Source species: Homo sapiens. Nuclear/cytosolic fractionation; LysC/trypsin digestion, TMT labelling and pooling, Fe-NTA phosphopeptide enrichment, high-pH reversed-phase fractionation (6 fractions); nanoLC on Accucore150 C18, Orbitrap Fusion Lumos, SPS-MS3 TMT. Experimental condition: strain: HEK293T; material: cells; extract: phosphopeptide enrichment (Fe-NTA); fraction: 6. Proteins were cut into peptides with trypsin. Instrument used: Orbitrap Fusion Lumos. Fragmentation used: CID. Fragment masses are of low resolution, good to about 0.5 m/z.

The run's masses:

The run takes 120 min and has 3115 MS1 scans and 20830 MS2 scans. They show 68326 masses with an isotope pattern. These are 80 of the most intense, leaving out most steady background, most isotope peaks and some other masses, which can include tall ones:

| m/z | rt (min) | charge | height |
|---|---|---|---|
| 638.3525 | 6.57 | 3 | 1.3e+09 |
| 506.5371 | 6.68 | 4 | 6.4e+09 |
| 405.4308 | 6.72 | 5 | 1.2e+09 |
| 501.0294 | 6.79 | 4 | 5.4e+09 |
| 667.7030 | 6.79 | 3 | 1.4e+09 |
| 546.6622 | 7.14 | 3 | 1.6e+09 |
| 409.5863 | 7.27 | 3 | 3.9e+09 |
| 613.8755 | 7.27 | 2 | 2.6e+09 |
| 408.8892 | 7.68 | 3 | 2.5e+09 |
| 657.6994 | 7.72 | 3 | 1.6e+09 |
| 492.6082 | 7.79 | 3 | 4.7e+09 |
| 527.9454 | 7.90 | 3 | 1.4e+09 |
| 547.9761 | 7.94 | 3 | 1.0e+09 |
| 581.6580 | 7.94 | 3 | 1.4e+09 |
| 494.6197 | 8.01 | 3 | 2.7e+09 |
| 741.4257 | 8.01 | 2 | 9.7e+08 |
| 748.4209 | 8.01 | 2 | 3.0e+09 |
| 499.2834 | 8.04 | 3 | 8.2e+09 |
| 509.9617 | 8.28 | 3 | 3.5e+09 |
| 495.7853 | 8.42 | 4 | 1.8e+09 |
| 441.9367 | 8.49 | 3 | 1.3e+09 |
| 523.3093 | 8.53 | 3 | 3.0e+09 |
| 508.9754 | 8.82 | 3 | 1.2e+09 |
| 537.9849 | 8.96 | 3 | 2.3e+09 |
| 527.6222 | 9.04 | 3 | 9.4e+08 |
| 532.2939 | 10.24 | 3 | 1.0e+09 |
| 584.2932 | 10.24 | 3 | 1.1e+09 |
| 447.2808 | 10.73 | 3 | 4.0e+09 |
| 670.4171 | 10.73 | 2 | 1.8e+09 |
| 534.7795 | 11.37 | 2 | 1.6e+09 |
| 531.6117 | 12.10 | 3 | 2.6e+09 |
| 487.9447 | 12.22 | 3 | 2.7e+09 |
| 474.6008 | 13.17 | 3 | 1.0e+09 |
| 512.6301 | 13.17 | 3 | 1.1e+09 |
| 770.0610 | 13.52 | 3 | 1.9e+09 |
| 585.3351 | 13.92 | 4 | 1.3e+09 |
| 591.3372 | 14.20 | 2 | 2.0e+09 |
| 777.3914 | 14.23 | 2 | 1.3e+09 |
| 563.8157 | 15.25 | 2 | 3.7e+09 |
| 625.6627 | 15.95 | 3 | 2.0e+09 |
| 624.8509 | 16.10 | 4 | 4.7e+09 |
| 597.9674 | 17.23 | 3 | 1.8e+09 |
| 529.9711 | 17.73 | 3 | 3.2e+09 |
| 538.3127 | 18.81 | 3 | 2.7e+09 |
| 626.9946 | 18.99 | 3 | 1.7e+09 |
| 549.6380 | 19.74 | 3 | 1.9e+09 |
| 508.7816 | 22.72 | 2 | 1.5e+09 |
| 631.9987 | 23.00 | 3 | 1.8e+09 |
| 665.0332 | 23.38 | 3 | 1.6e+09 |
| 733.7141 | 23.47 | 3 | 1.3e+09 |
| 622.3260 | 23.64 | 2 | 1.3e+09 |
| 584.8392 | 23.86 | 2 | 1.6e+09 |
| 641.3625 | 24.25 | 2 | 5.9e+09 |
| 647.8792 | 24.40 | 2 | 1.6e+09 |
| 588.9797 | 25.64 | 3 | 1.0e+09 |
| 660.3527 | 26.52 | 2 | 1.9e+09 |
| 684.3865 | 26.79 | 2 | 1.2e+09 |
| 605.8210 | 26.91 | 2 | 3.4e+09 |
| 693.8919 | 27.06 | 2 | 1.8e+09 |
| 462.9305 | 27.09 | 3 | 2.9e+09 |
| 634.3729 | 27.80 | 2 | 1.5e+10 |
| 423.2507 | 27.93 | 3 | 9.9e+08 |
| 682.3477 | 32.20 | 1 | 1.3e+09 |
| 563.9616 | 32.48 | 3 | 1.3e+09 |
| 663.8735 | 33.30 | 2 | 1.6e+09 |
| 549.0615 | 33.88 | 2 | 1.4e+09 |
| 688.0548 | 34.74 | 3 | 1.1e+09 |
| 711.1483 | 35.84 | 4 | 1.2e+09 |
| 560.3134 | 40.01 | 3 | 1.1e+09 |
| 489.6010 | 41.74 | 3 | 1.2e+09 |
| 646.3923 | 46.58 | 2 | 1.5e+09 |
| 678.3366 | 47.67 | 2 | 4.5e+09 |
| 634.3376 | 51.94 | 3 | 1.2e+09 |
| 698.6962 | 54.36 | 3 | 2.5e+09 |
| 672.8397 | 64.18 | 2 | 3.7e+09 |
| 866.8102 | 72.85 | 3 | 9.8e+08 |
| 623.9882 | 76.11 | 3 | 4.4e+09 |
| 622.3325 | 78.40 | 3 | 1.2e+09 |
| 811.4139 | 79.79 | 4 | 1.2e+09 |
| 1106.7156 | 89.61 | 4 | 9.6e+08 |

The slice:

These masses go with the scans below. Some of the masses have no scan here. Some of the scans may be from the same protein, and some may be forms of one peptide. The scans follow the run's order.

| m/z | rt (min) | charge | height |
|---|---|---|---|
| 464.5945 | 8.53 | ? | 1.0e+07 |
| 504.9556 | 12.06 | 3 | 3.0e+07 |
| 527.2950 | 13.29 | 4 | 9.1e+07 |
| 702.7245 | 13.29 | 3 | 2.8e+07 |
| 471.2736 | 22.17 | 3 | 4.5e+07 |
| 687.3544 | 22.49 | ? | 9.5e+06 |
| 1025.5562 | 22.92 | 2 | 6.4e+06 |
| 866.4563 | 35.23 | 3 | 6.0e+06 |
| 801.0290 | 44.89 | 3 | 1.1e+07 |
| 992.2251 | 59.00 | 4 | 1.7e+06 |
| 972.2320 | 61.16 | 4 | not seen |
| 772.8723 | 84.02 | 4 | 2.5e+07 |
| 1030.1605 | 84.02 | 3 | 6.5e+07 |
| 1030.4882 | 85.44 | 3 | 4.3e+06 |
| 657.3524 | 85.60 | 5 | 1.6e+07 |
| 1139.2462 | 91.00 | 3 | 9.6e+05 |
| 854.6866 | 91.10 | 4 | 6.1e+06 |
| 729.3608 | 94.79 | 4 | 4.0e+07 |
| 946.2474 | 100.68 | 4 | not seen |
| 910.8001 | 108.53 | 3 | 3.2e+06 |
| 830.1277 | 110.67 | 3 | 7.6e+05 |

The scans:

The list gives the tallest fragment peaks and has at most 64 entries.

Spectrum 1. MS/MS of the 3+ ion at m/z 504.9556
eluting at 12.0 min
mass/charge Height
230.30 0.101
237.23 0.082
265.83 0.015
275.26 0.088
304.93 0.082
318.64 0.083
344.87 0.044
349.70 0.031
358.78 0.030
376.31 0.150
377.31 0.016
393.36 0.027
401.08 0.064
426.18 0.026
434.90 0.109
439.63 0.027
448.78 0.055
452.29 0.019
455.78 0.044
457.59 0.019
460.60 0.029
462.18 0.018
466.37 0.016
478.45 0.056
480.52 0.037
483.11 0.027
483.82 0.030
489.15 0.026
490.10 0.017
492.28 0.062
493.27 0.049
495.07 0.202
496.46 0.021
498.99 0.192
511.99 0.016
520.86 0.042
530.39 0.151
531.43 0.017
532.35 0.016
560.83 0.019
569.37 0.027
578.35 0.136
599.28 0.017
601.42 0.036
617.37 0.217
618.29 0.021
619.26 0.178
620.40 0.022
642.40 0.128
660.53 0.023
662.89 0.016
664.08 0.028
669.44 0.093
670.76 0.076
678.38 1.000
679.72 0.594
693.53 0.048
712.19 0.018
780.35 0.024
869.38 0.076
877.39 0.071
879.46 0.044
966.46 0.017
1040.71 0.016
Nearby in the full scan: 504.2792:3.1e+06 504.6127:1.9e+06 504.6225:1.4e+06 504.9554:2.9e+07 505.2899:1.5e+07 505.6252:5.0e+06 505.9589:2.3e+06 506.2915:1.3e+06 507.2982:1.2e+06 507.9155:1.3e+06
Top hit: (tmt)-YRSPYSGPK(tmt) (0.99)
Protein: RNA-binding protein 39 (RBM39, Q14498)
Fragment ions:
y1 376.31
y2++ 237.23
y3 530.39
y4 617.37
y5 780.35
y6 877.39
b1 393.36
b2++ 275.26
b3++ 318.64
b5++ 448.78
b6++ 492.28
b7++ 520.86
b8++ 569.37
b3-NH3 619.26
p-H2O+++ 498.99
y1 isotope 377.31
y3 isotope 531.43
b3-NH3 isotope 620.40

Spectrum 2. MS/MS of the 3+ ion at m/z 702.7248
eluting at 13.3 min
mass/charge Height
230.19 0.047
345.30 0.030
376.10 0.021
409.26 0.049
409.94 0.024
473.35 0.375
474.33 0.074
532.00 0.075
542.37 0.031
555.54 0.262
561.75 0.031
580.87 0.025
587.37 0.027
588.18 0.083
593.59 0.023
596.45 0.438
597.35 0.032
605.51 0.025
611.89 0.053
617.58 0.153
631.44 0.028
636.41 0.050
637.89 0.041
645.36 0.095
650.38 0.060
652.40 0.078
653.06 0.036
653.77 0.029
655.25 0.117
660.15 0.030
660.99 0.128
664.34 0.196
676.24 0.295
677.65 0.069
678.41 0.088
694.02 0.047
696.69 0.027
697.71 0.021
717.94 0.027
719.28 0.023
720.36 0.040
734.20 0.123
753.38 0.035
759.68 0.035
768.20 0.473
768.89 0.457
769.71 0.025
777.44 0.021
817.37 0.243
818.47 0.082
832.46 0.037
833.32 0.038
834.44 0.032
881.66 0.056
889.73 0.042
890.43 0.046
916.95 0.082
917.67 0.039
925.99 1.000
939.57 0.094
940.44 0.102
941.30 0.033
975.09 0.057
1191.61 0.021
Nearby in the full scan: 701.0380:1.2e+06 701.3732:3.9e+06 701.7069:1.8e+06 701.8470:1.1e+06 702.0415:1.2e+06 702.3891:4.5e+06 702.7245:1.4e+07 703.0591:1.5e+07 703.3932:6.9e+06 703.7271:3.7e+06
Top hit: (tmt)-DK(tmt)DEK(tmt)YS(ph)PK(tmt) (0.98)
Protein: AT-rich interactive domain-containing protein 4B (ARID4B, Q4LE39)
Fragment ions:
y2 473.35
y5++ 580.87
y6++ 645.36
y8++ 881.66
y8+++ 588.18
b1 345.30
b5++ 652.40
b6++ 734.20
y3-H3PO4 542.37
y5-H3PO4++ 532.00
y6-H3PO4++ 596.45
y8-H3PO4++ 832.46
y8-H3PO4+++ 555.54
b7-H3PO4++ 768.20
b3 or b7++ 817.37
y2 isotope 474.33

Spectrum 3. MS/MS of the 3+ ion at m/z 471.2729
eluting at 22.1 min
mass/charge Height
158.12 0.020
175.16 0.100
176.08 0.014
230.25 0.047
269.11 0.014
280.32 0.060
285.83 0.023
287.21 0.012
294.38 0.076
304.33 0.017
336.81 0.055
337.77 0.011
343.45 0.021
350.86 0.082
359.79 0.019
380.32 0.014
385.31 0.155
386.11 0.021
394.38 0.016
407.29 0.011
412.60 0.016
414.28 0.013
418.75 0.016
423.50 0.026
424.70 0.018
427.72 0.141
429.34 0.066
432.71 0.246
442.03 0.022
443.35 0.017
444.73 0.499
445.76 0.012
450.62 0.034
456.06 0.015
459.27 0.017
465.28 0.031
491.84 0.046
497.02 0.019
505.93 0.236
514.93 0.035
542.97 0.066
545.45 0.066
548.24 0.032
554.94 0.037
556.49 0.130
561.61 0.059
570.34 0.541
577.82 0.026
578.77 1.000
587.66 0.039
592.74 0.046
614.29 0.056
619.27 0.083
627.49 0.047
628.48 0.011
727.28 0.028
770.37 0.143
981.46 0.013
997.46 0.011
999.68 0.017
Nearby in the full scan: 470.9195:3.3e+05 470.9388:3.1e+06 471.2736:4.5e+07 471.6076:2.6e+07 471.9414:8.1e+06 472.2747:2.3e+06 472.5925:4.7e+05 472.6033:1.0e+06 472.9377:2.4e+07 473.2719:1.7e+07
Top hit: (tmt)-RPASALWPER (0.30); anything else (0.70)
Protein: Isoform 3 of Dual specificity protein kinase CLK1 (CLK1, P49759-3), if the peptide is right
Fragment ions:
y1 175.16
y4++ 294.38
y5++ 350.86
b8++ 554.94
b9++ 619.27
y4-NH3 570.34

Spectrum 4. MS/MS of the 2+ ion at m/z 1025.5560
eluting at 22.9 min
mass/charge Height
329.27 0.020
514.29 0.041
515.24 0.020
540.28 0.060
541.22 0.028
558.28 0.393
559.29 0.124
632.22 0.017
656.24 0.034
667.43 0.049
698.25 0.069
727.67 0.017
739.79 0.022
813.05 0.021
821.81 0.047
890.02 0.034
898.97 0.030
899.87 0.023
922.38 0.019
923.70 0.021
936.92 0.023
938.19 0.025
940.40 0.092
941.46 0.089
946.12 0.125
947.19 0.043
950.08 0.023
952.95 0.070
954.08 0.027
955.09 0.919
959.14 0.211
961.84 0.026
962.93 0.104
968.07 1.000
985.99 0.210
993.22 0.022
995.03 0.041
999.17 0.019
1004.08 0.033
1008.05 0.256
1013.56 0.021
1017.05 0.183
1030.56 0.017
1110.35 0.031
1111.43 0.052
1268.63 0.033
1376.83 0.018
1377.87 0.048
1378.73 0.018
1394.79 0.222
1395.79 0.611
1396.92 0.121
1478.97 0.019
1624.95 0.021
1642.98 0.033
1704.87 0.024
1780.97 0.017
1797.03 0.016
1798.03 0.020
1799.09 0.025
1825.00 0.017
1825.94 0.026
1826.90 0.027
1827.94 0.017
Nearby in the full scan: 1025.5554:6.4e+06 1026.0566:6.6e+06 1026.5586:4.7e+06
Top hit: (tmt)-SGTT(ph)PK(tmt)PVINSTPGR (0.70); (tmt)-S(ph)GTTPK(tmt)PVINSTPGR (0.10); anything else (0.20)
The doubt is over which residue is modified.
Protein: Cell division cycle 5-like protein (CDC5L, Q99459)
Fragment ions (top candidate):
y3 329.27
y9 940.40
y11 1394.79
y11++ 698.25
b4 656.24
y11-H2O 1376.83
y11-NH3 1377.87
b4-H3PO4 558.28
b12-NH3 1704.87
b4-H3PO4 isotope 559.29
y11-NH3 isotope 1378.73

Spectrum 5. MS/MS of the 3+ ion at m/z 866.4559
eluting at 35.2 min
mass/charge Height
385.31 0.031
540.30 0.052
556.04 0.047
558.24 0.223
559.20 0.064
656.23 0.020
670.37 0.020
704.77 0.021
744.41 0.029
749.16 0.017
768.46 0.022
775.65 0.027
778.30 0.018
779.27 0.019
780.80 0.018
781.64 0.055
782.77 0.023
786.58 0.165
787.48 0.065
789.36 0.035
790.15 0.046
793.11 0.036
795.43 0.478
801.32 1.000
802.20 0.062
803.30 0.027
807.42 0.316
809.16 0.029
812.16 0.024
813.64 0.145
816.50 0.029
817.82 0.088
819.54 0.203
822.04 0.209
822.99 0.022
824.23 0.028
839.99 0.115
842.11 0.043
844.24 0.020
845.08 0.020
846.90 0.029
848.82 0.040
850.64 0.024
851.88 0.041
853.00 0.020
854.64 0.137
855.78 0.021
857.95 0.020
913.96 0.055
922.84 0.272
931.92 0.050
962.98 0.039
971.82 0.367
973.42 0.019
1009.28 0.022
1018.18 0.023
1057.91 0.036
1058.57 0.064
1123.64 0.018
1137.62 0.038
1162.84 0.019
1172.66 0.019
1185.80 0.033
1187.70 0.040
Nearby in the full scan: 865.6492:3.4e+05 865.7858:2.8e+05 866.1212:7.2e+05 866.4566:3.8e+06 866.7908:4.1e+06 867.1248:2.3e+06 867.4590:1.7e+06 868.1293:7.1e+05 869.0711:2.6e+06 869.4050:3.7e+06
Top hit: (tmt)-SGTT(ph)PK(tmt)PVINSTPGRT(ph)PLR (0.25); (tmt)-S(ph)GTTPK(tmt)PVINSTPGRT(ph)PLR (0.15); (tmt)-SGTT(ph)PK(tmt)PVINS(ph)TPGRTPLR (0.10); (tmt)-SGTT(ph)PK(tmt)PVINST(ph)PGRTPLR (0.10); anything else (0.40)
The doubt is over which residue is modified.
Protein: Cell division cycle 5-like protein (CDC5L, Q99459), if the peptide is right
Fragment ions (top candidate):
y3 385.31
y13++ 744.41
y15++ 971.82
b4-H3PO4 558.24
y15-H3PO4++ or y14++ 922.84
b4-H3PO4 isotope 559.20

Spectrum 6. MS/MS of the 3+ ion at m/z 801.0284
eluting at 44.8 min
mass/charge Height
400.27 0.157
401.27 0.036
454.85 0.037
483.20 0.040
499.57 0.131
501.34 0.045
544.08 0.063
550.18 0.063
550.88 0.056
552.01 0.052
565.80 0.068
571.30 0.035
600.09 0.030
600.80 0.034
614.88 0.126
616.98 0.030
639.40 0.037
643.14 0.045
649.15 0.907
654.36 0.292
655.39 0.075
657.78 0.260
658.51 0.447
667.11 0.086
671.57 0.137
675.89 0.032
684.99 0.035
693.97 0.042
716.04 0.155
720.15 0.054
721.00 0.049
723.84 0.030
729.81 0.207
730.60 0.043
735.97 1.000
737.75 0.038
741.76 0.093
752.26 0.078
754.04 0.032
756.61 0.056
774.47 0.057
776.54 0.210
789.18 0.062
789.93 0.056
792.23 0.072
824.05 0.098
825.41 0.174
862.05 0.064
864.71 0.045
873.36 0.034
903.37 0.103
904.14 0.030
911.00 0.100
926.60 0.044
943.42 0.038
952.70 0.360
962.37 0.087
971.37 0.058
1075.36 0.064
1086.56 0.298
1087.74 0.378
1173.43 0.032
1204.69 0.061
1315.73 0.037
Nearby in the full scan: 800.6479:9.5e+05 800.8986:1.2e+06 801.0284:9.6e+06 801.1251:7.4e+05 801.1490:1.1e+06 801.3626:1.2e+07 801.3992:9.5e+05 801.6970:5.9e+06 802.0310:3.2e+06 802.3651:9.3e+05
Top hit: (tmt)-GGLNT(ph)PLHESDFSGVT(ph)PQR (0.98)
Protein: Cell division cycle 5-like protein (CDC5L, Q99459)
Fragment ions:
y3 400.27
y8 971.37
y9 1086.56
y10 1173.43
y14++ 825.41
b4 571.30
b5 752.26
b7 962.37
b9++ 614.88
b10 1315.73
b10++ 658.51
b11++ 716.04
b15++ 911.00
y4-H3PO4 483.20
y6-H3PO4 639.40
y8-H3PO4 873.36
y10-H3PO4 1075.36
y12-H3PO4++ 671.57
b5-H3PO4 654.36
b8-H3PO4++ 501.34
b9-H3PO4++ 565.80
b11-H3PO4++ 667.11
b15-H3PO4++ 862.05
b16-H3PO4++ 952.70
y16+++ or b10-H2O++ 649.15
y14-H3PO4++ or y13++ 776.54
b13-H2O++ or y7 824.05
y3 isotope 401.27
b5-H3PO4 isotope 655.39

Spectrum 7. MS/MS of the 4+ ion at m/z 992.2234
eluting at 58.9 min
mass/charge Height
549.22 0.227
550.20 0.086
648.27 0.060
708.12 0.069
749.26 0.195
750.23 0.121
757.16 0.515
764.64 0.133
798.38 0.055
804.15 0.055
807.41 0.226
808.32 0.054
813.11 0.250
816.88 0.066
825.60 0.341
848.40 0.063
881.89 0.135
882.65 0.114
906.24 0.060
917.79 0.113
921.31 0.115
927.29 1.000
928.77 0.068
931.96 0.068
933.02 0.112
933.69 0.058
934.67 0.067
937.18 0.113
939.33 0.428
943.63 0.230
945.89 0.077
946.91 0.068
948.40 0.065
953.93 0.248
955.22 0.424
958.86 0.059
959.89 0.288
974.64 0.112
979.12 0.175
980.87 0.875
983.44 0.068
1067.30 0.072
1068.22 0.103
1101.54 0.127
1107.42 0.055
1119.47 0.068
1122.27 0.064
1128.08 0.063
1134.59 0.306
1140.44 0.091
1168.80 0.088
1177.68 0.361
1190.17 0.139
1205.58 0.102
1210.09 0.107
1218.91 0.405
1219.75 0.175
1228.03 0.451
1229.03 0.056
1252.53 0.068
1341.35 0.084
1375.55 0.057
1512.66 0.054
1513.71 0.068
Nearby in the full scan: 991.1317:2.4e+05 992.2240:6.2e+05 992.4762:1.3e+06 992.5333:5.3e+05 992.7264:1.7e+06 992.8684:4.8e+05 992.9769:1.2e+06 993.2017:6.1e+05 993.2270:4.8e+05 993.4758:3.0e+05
Top hit: (tmt)-K(tmt)AEFPSSGSNSVLNT(ph)PPTTPES(ph)PSSVTVTEGSR (0.30); (tmt)-K(tmt)AEFPSSGSNSVLNT(ph)PPTTPESPSS(ph)VTVTEGSR (0.10); (tmt)-K(tmt)AEFPSSGSNSVLNT(ph)PPTTPESPS(ph)SVTVTEGSR (0.05); (tmt)-K(tmt)AEFPSSGSNS(ph)VLNTPPTTPES(ph)PSSVTVTEGSR (0.05); anything else (0.50)
The doubt is over which residue is modified.
Protein: AT-rich interactive domain-containing protein 4B (ARID4B, Q4LE39), if the peptide is right
Fragment ions (top candidate):
y5 549.22
y6 648.27
y7 749.26
y8 848.40
y11 1119.47
y14 1512.66
y14++ 757.16
y15++ 807.41
y18++ 955.22
b4 934.67
b7 1205.58
b12++ 825.60
b13++ 881.89
b14++ 939.33
b19++ 1228.03
y18-H2O++ 945.89
b15-H3PO4++ 980.87
b18-H3PO4++ 1128.08
b19-H2O++ 1218.91
y11-H2O or b6-NH3 1101.54
y5 isotope 550.20
y7 isotope 750.23

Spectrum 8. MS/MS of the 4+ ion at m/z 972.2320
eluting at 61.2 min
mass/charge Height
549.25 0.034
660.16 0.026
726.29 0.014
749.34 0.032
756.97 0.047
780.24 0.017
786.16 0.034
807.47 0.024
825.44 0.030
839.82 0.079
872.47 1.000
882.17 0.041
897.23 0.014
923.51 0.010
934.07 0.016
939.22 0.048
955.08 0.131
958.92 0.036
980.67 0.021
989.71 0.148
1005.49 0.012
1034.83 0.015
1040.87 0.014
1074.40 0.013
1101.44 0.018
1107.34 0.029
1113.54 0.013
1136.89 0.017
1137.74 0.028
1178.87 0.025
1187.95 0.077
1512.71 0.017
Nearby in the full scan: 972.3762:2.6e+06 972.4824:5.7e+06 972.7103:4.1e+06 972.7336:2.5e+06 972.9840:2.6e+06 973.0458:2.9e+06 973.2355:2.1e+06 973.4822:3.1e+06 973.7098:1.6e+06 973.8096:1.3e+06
Top hit: (tmt)-K(tmt)AEFPSSGSNSVLNTPPTTPES(ph)PSSVTVTEGSR (0.45); (tmt)-K(tmt)AEFPSSGSNSVLNTPPTTPESPS(ph)SVTVTEGSR (0.20); (tmt)-K(tmt)AEFPSSGSNSVLNTPPTTPESPSS(ph)VTVTEGSR (0.20); anything else (0.15)
The doubt is over which residue is modified.
Protein: AT-rich interactive domain-containing protein 4B (ARID4B, Q4LE39)
Fragment ions (top candidate):
y5 549.25
y7 749.34
y14++ 756.97
y15++ 807.47
y18++ 955.08
b12++ 825.44
b13++ 882.17
b14++ 939.22
b15++ 989.71
b19++ 1187.95
b19-H2O++ 1178.87

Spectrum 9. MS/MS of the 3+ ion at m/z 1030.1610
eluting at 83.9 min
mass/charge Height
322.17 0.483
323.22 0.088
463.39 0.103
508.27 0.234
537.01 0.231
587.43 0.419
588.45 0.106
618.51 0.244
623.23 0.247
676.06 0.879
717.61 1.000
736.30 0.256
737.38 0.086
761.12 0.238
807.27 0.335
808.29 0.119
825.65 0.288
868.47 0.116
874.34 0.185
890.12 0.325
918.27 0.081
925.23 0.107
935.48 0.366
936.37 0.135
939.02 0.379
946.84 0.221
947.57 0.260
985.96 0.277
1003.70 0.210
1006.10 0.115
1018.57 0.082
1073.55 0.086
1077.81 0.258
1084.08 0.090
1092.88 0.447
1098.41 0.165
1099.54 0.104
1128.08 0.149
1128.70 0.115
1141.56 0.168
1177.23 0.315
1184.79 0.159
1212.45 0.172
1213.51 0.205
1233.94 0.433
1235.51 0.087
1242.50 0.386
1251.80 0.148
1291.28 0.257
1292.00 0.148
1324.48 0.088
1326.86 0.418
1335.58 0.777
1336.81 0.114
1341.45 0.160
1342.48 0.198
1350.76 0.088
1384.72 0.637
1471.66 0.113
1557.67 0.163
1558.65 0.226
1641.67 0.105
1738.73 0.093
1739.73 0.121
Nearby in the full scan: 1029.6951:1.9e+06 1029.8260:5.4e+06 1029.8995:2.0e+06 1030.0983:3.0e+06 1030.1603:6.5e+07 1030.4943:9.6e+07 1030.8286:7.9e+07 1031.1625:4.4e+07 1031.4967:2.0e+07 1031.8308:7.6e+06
Top hit: (tmt)-K(tmt)PALGFYDT(ph)SEENYQALDADFR (0.85); (tmt)-K(tmt)PALGFYDTS(ph)EENYQALDADFR (0.15)
The doubt is over which residue is modified.
Protein: Cell division cycle 5-like protein (CDC5L, Q99459)
Fragment ions (top candidate):
y2 322.17
y4 508.27
y5 623.23
y6 736.30
y7 807.27
y8 935.48
y9 1098.41
y10 1212.45
y11 1341.45
y13 1557.67
y14 1738.73
y21++ 1251.80
b1 587.43
b4 868.47
b5++ 463.39
b6++ 537.01
b7++ 618.51
b8 1350.76
b8++ 676.06
b11++ 874.34
b12++ 939.02
b14++ 1077.81
b15++ 1141.56
b16++ 1177.23
b17++ 1233.94
b18++ 1291.28
b19++ 1326.86
y17-H2O++ 1073.55
b9-H3PO4++ 717.61
b10-H3PO4++ 761.12
b11-H3PO4++ 825.65
b12-H3PO4++ 890.12
b15-H3PO4++ 1092.88
b16-H3PO4++ 1128.08
b17-H3PO4++ 1184.79
b20-H3PO4++ 1335.58
b18-H3PO4++ or y21-H2O++ 1242.50
b1 isotope 588.45
y6 isotope 737.38
y7 isotope 808.29
y8 isotope 936.37
y9 isotope 1099.54
y14 isotope 1739.73

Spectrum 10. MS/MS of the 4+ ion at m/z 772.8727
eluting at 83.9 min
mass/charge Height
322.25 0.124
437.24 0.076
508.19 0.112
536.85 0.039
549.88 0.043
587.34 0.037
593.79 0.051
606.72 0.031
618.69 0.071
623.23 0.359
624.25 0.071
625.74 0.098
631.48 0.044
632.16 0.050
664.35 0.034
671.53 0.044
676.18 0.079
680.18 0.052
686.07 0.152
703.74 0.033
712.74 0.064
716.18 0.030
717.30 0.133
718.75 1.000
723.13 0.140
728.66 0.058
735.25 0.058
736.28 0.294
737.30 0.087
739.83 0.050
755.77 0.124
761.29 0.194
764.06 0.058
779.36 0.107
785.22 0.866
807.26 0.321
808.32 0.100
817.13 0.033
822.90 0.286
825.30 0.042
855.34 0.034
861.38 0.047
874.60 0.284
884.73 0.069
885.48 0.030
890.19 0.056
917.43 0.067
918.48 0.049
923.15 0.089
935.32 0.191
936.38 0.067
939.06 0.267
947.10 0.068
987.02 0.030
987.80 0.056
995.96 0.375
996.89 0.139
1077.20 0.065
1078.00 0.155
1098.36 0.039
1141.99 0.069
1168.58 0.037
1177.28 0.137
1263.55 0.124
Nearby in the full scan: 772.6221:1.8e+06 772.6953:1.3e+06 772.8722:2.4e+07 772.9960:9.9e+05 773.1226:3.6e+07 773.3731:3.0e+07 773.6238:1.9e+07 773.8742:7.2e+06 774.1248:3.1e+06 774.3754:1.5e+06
The same neutral mass as scan 9, at another charge and at about the same time. Recurring here: scan 9's b16++, y2, y4, y5, y6, y7, y8 and y9.
Top hit: (tmt)-K(tmt)PALGFYDT(ph)SEENYQALDADFR (0.75); (tmt)-K(tmt)PALGFYDTS(ph)EENYQALDADFR (0.20)
The doubt is over which residue is modified.
Protein: Cell division cycle 5-like protein (CDC5L, Q99459)
Fragment ions (top candidate):
y2 322.25
y3 437.24
y4 508.19
y5 623.23
y6 736.28
y7 807.26
y8 935.32
y9 1098.36
y9++ 549.88
y10++ 606.72
y11++ 671.53
y13++ 779.36
b1 587.34
b6++ 536.85
b11++ 874.60
b12++ 939.06
b13++ 995.96
b14++ 1078.00
b16++ 1177.28
y8-H2O 917.43
b9-H3PO4++ 717.30
b10-H3PO4++ 761.29
b11-H3PO4++ 825.30
b12-H3PO4++ 890.19
b13-H3PO4++ 947.10
y5 isotope 624.25
y6 isotope 737.30
y7 isotope 808.32
y8-H2O isotope 918.48
y8 isotope 936.38

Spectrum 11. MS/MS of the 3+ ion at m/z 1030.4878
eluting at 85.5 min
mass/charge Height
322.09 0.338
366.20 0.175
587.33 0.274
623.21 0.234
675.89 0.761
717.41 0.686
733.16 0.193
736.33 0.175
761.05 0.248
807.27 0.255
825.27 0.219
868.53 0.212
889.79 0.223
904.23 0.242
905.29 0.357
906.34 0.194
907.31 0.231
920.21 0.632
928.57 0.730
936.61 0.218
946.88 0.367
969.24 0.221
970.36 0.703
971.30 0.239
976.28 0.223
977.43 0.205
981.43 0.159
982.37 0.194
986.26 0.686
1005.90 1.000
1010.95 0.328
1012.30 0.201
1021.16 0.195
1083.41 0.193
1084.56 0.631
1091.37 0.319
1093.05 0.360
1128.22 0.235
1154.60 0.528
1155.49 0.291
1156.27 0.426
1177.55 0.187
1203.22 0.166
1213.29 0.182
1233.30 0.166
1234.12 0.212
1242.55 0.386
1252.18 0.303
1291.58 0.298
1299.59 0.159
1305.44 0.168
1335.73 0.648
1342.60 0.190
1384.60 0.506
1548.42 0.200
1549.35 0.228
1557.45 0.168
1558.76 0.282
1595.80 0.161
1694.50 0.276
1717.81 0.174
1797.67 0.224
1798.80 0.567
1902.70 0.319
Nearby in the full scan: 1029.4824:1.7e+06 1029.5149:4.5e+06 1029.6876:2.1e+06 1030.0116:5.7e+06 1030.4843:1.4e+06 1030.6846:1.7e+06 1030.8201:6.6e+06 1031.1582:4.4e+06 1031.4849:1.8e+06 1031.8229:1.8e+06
Top hit: (tmt)-K(tmt)PALGFYDT(ph)SEENYQALDADFR as its M+1 isotope (0.35); (tmt)-K(tmt)PALGFYDTS(ph)EENYQALDADFR as its M+1 isotope (0.05); anything else (0.60)
The doubt is over which residue is modified.
Protein: Cell division cycle 5-like protein (CDC5L, Q99459), if the peptide is right
Fragment ions (top candidate):
y2 322.09
y5 623.21
y6 736.33
y7 807.27
y13 1557.45
y20++ 1203.22
b1 587.33
b4 868.53
b8++ 675.89
b16++ 1177.55
b18++ 1291.58
b20++ 1384.60
b9-H3PO4++ 717.41
b10-H3PO4++ 761.05
b13-H3PO4++ 946.88
b15-H3PO4++ 1093.05
b16-H3PO4++ 1128.22
b18-H3PO4++ or y21-H2O++ 1242.55

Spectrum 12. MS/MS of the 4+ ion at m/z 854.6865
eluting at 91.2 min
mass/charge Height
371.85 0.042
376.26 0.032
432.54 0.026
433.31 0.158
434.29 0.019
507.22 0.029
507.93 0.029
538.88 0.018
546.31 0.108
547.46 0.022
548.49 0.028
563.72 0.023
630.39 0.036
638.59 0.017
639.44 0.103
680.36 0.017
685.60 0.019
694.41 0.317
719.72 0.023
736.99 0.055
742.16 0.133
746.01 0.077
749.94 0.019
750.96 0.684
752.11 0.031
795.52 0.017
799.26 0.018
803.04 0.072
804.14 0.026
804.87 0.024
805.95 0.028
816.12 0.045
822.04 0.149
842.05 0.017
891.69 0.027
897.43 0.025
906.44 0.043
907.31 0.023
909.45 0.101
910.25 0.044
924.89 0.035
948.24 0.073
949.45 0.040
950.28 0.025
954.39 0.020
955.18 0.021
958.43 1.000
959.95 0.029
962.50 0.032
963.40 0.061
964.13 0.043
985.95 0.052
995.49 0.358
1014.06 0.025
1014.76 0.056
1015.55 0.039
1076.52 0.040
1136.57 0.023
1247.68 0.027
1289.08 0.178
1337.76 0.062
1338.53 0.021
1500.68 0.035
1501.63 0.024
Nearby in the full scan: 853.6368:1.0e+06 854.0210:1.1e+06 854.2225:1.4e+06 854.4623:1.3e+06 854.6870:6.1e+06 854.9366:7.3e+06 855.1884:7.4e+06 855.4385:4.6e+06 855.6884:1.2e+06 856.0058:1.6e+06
Top hit: (tmt)-HFAESETLDQLPLTNPEHFGT(ph)PVIGK(tmt) (0.99)
Protein: AT-rich interactive domain-containing protein 4B (ARID4B, Q4LE39)
Fragment ions:
y1 376.26
y2 433.31
y3 546.31
y5++ 371.85
y11++ 746.01
y12++ 803.04
y15++ 958.43
y15+++ 639.44
b9++ 630.39
b10++ 694.41
b11 1500.68
b11++ 750.96
b17++ 1076.52
b24+++ 995.49
y15-H3PO4++ 909.45
b21-H3PO4++ 1289.08
y5 or b11-H2O++ 742.16
y2 isotope 434.29
y3 isotope 547.46
b11 isotope 1501.63

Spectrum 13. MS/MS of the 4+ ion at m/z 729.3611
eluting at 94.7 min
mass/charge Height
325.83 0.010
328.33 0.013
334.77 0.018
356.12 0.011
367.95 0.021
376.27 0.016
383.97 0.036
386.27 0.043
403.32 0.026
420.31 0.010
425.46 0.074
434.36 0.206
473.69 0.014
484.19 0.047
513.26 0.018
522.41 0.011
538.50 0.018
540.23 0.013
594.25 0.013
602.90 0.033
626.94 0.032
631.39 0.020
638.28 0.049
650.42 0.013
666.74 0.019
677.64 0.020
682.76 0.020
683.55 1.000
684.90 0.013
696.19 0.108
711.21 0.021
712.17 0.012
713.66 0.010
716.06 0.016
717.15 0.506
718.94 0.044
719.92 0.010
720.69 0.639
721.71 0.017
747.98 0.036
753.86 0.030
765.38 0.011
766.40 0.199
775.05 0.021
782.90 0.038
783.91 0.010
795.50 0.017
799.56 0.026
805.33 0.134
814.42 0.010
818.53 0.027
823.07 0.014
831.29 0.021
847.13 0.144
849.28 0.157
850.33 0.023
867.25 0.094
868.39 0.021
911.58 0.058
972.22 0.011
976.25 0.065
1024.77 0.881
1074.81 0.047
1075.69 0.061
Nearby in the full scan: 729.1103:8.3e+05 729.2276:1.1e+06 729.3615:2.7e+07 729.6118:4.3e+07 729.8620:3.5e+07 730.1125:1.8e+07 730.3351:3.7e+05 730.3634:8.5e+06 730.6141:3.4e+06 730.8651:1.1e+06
Top hit: (tmt)-SS(ph)PGQTPEEGAQALAEFAALHGPALR (0.70); (tmt)-S(ph)SPGQTPEEGAQALAEFAALHGPALR (0.30)
The doubt is over which residue is modified.
Protein: Tubulin--tyrosine ligase-like protein 12 (TTLL12, Q14166)
Fragment ions (top candidate):
y13++ 683.55
y14++ 718.94
y17++ 847.13
y18++ 911.58
y19++ 976.25
y20++ 1024.77
y21+++ 717.15
b2 484.19
b4 638.28
b5 766.40
b6++ 434.36
y24-H2O+++ 805.33
b2-H3PO4 386.27
b6-H2O 849.28
b6 or b15++ 867.25

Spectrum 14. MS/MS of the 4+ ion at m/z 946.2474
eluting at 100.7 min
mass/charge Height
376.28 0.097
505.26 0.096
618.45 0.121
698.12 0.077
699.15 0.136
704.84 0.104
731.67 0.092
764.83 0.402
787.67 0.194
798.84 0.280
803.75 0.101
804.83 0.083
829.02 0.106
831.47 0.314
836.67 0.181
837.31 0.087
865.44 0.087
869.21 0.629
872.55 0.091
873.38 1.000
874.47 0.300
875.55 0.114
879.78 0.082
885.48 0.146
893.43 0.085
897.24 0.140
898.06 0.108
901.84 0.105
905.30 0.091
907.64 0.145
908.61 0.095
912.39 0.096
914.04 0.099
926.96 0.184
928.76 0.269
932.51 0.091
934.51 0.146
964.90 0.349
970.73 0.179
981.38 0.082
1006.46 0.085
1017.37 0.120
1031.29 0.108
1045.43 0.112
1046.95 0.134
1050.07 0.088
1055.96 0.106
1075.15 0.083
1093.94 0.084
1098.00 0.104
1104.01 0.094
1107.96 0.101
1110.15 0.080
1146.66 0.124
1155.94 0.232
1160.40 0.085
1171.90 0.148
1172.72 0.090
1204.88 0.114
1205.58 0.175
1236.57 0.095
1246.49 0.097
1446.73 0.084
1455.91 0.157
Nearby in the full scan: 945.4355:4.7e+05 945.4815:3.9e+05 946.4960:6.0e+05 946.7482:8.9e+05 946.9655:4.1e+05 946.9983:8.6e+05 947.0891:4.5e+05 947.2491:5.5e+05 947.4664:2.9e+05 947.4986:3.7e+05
Top hit: no reliable match

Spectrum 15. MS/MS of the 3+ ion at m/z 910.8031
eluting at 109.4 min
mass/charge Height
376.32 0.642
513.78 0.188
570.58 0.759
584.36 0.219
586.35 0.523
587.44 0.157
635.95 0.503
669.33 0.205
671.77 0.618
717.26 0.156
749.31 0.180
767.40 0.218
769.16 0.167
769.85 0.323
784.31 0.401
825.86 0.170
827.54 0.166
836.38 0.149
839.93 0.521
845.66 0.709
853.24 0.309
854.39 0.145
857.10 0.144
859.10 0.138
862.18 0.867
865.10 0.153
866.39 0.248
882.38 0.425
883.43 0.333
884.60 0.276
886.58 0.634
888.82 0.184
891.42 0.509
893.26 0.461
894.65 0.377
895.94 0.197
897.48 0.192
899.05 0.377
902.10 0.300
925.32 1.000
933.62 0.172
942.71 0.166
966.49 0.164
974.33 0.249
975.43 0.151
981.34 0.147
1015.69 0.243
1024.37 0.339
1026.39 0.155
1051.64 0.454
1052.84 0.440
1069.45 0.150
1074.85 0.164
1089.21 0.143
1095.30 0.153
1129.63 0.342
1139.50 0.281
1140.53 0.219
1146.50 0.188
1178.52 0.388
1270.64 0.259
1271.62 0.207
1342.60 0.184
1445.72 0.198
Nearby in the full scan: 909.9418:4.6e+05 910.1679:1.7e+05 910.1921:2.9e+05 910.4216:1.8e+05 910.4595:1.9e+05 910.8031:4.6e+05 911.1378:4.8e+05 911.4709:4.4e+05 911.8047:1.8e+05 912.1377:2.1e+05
Top hit: (tmt)-ILQEAQNLMALT(ph)NVDT(ph)PLK(tmt) (0.99)
Protein: Cell division cycle 5-like protein (CDC5L, Q99459)
Fragment ions:
y1 376.32
y3 586.35
y4 767.40
y5 882.38
y6 981.34
y7 1095.30
y12++ 853.24
y14++ 974.33
b3 584.36
b7 1026.39
b8 1139.50
b9 1270.64
b9++ 635.95
b10++ 671.77
b14++ 925.32
y4-H3PO4 669.33
y4-H2O 749.31
y17-H3PO4++ 1089.21
b13-H2O++ 866.39
b15-H3PO4++ 933.62
b5 or y5-H3PO4 784.31
y8-H3PO4 or b18++ 1178.52
y3 isotope 587.44
b8 isotope 1140.53
b9 isotope 1271.62

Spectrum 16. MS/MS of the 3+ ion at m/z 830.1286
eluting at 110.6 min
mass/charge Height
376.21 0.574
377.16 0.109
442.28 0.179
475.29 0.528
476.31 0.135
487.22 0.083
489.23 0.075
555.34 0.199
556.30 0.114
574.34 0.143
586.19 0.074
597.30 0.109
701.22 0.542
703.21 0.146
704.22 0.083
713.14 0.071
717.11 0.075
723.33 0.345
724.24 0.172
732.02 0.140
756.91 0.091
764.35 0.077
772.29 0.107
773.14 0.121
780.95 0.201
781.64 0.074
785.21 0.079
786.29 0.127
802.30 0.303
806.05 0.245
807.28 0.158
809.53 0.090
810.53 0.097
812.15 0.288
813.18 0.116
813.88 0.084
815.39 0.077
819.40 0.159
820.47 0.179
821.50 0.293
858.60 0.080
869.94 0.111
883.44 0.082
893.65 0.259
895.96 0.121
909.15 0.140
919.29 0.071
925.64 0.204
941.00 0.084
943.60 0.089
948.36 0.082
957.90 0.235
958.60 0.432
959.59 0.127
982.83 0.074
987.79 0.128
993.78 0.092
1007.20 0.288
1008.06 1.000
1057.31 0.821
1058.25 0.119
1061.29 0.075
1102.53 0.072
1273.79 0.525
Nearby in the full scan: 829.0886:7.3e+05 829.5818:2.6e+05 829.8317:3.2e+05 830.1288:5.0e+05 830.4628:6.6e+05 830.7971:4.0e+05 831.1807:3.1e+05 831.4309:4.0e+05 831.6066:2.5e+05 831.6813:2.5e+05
Top hit: (tmt)-LVLPAPQIS(ph)DAELQ(deam)EVVK(tmt) (0.60); (tmt)-LVLPAPQ(deam)IS(ph)DAELQEVVK(tmt) (0.25)
Protein: Cell division cycle 5-like protein (CDC5L, Q99459)
Fragment ions (top candidate):
y1 376.21
y2 475.29
y3 574.34
y13++ 883.44
y14++ 919.29
b2 442.28
b3 555.34
b6 820.47
b12++ 772.29
b14++ 893.65
b15++ 957.90
b17++ 1057.31
y5-NH3 815.39
y14-H3PO4++ 869.94
b15-H3PO4++ 909.15
b12-H3PO4++ or b5 723.33
y1 isotope 377.16
y2 isotope 476.31

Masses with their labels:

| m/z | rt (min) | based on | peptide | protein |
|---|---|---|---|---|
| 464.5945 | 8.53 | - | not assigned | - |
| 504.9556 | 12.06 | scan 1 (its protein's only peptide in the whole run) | (tmt)-YRSPYSGPK(tmt) | RBM39 (rests on one peptide) |
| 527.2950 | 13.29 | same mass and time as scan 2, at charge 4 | (tmt)-DK(tmt)DEK(tmt)YS(ph)PK(tmt) | ARID4B |
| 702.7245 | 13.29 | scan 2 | (tmt)-DK(tmt)DEK(tmt)YS(ph)PK(tmt) | ARID4B |
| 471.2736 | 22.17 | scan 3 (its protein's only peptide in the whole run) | (tmt)-RPASALWPER (only a guess) | CLK1, if the peptide is right (rests on one peptide) |
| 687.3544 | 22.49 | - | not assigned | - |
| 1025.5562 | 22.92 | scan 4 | (tmt)-SGTT(ph)PK(tmt)PVINSTPGR (site uncertain) | CDC5L |
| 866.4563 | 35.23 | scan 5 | (tmt)-SGTT(ph)PK(tmt)PVINSTPGRT(ph)PLR (only a guess) | CDC5L, if the peptide is right |
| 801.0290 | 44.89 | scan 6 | (tmt)-GGLNT(ph)PLHESDFSGVT(ph)PQR | CDC5L |
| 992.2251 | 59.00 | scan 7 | (tmt)-K(tmt)AEFPSSGSNSVLNT(ph)PPTTPES(ph)PSSVTVTEGSR (only a guess) | ARID4B, if the peptide is right |
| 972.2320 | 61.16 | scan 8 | (tmt)-K(tmt)AEFPSSGSNSVLNTPPTTPES(ph)PSSVTVTEGSR (site uncertain) | ARID4B |
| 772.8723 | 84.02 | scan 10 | (tmt)-K(tmt)PALGFYDT(ph)SEENYQALDADFR (site uncertain) | CDC5L |
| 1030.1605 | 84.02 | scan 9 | (tmt)-K(tmt)PALGFYDT(ph)SEENYQALDADFR (site uncertain) | CDC5L |
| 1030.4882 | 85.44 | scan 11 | (tmt)-K(tmt)PALGFYDT(ph)SEENYQALDADFR as its M+1 isotope (only a guess) | CDC5L, if the peptide is right |
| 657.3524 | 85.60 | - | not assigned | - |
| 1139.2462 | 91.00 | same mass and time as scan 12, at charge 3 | (tmt)-HFAESETLDQLPLTNPEHFGT(ph)PVIGK(tmt) | ARID4B |
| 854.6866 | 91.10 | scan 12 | (tmt)-HFAESETLDQLPLTNPEHFGT(ph)PVIGK(tmt) | ARID4B |
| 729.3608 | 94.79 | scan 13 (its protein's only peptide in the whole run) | (tmt)-SS(ph)PGQTPEEGAQALAEFAALHGPALR (site uncertain) | TTLL12 (rests on one peptide) |
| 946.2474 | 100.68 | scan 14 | not assigned | - |
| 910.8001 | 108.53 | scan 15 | (tmt)-ILQEAQNLMALT(ph)NVDT(ph)PLK(tmt) | CDC5L |
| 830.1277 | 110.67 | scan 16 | (tmt)-LVLPAPQIS(ph)DAELQ(deam)EVVK(tmt) (uncertain) | CDC5L |

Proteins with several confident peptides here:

- Scans 2, 8 and 12: 3 peptides of AT-rich interactive domain-containing protein 4B (ARID4B, Q4LE39). These scans cover residues 113-138, 650-658 and 1008-1040 of its 1312 residues. Scan 7 may belong here too.
- Scans 4, 6, 9, 10, 15 and 16: 5 peptides of Cell division cycle 5-like protein (CDC5L, Q99459). These scans cover residues 219-240, 295-312, 362-399 and 427-441 of its 802 residues. Scans 5 and 11 may belong here too.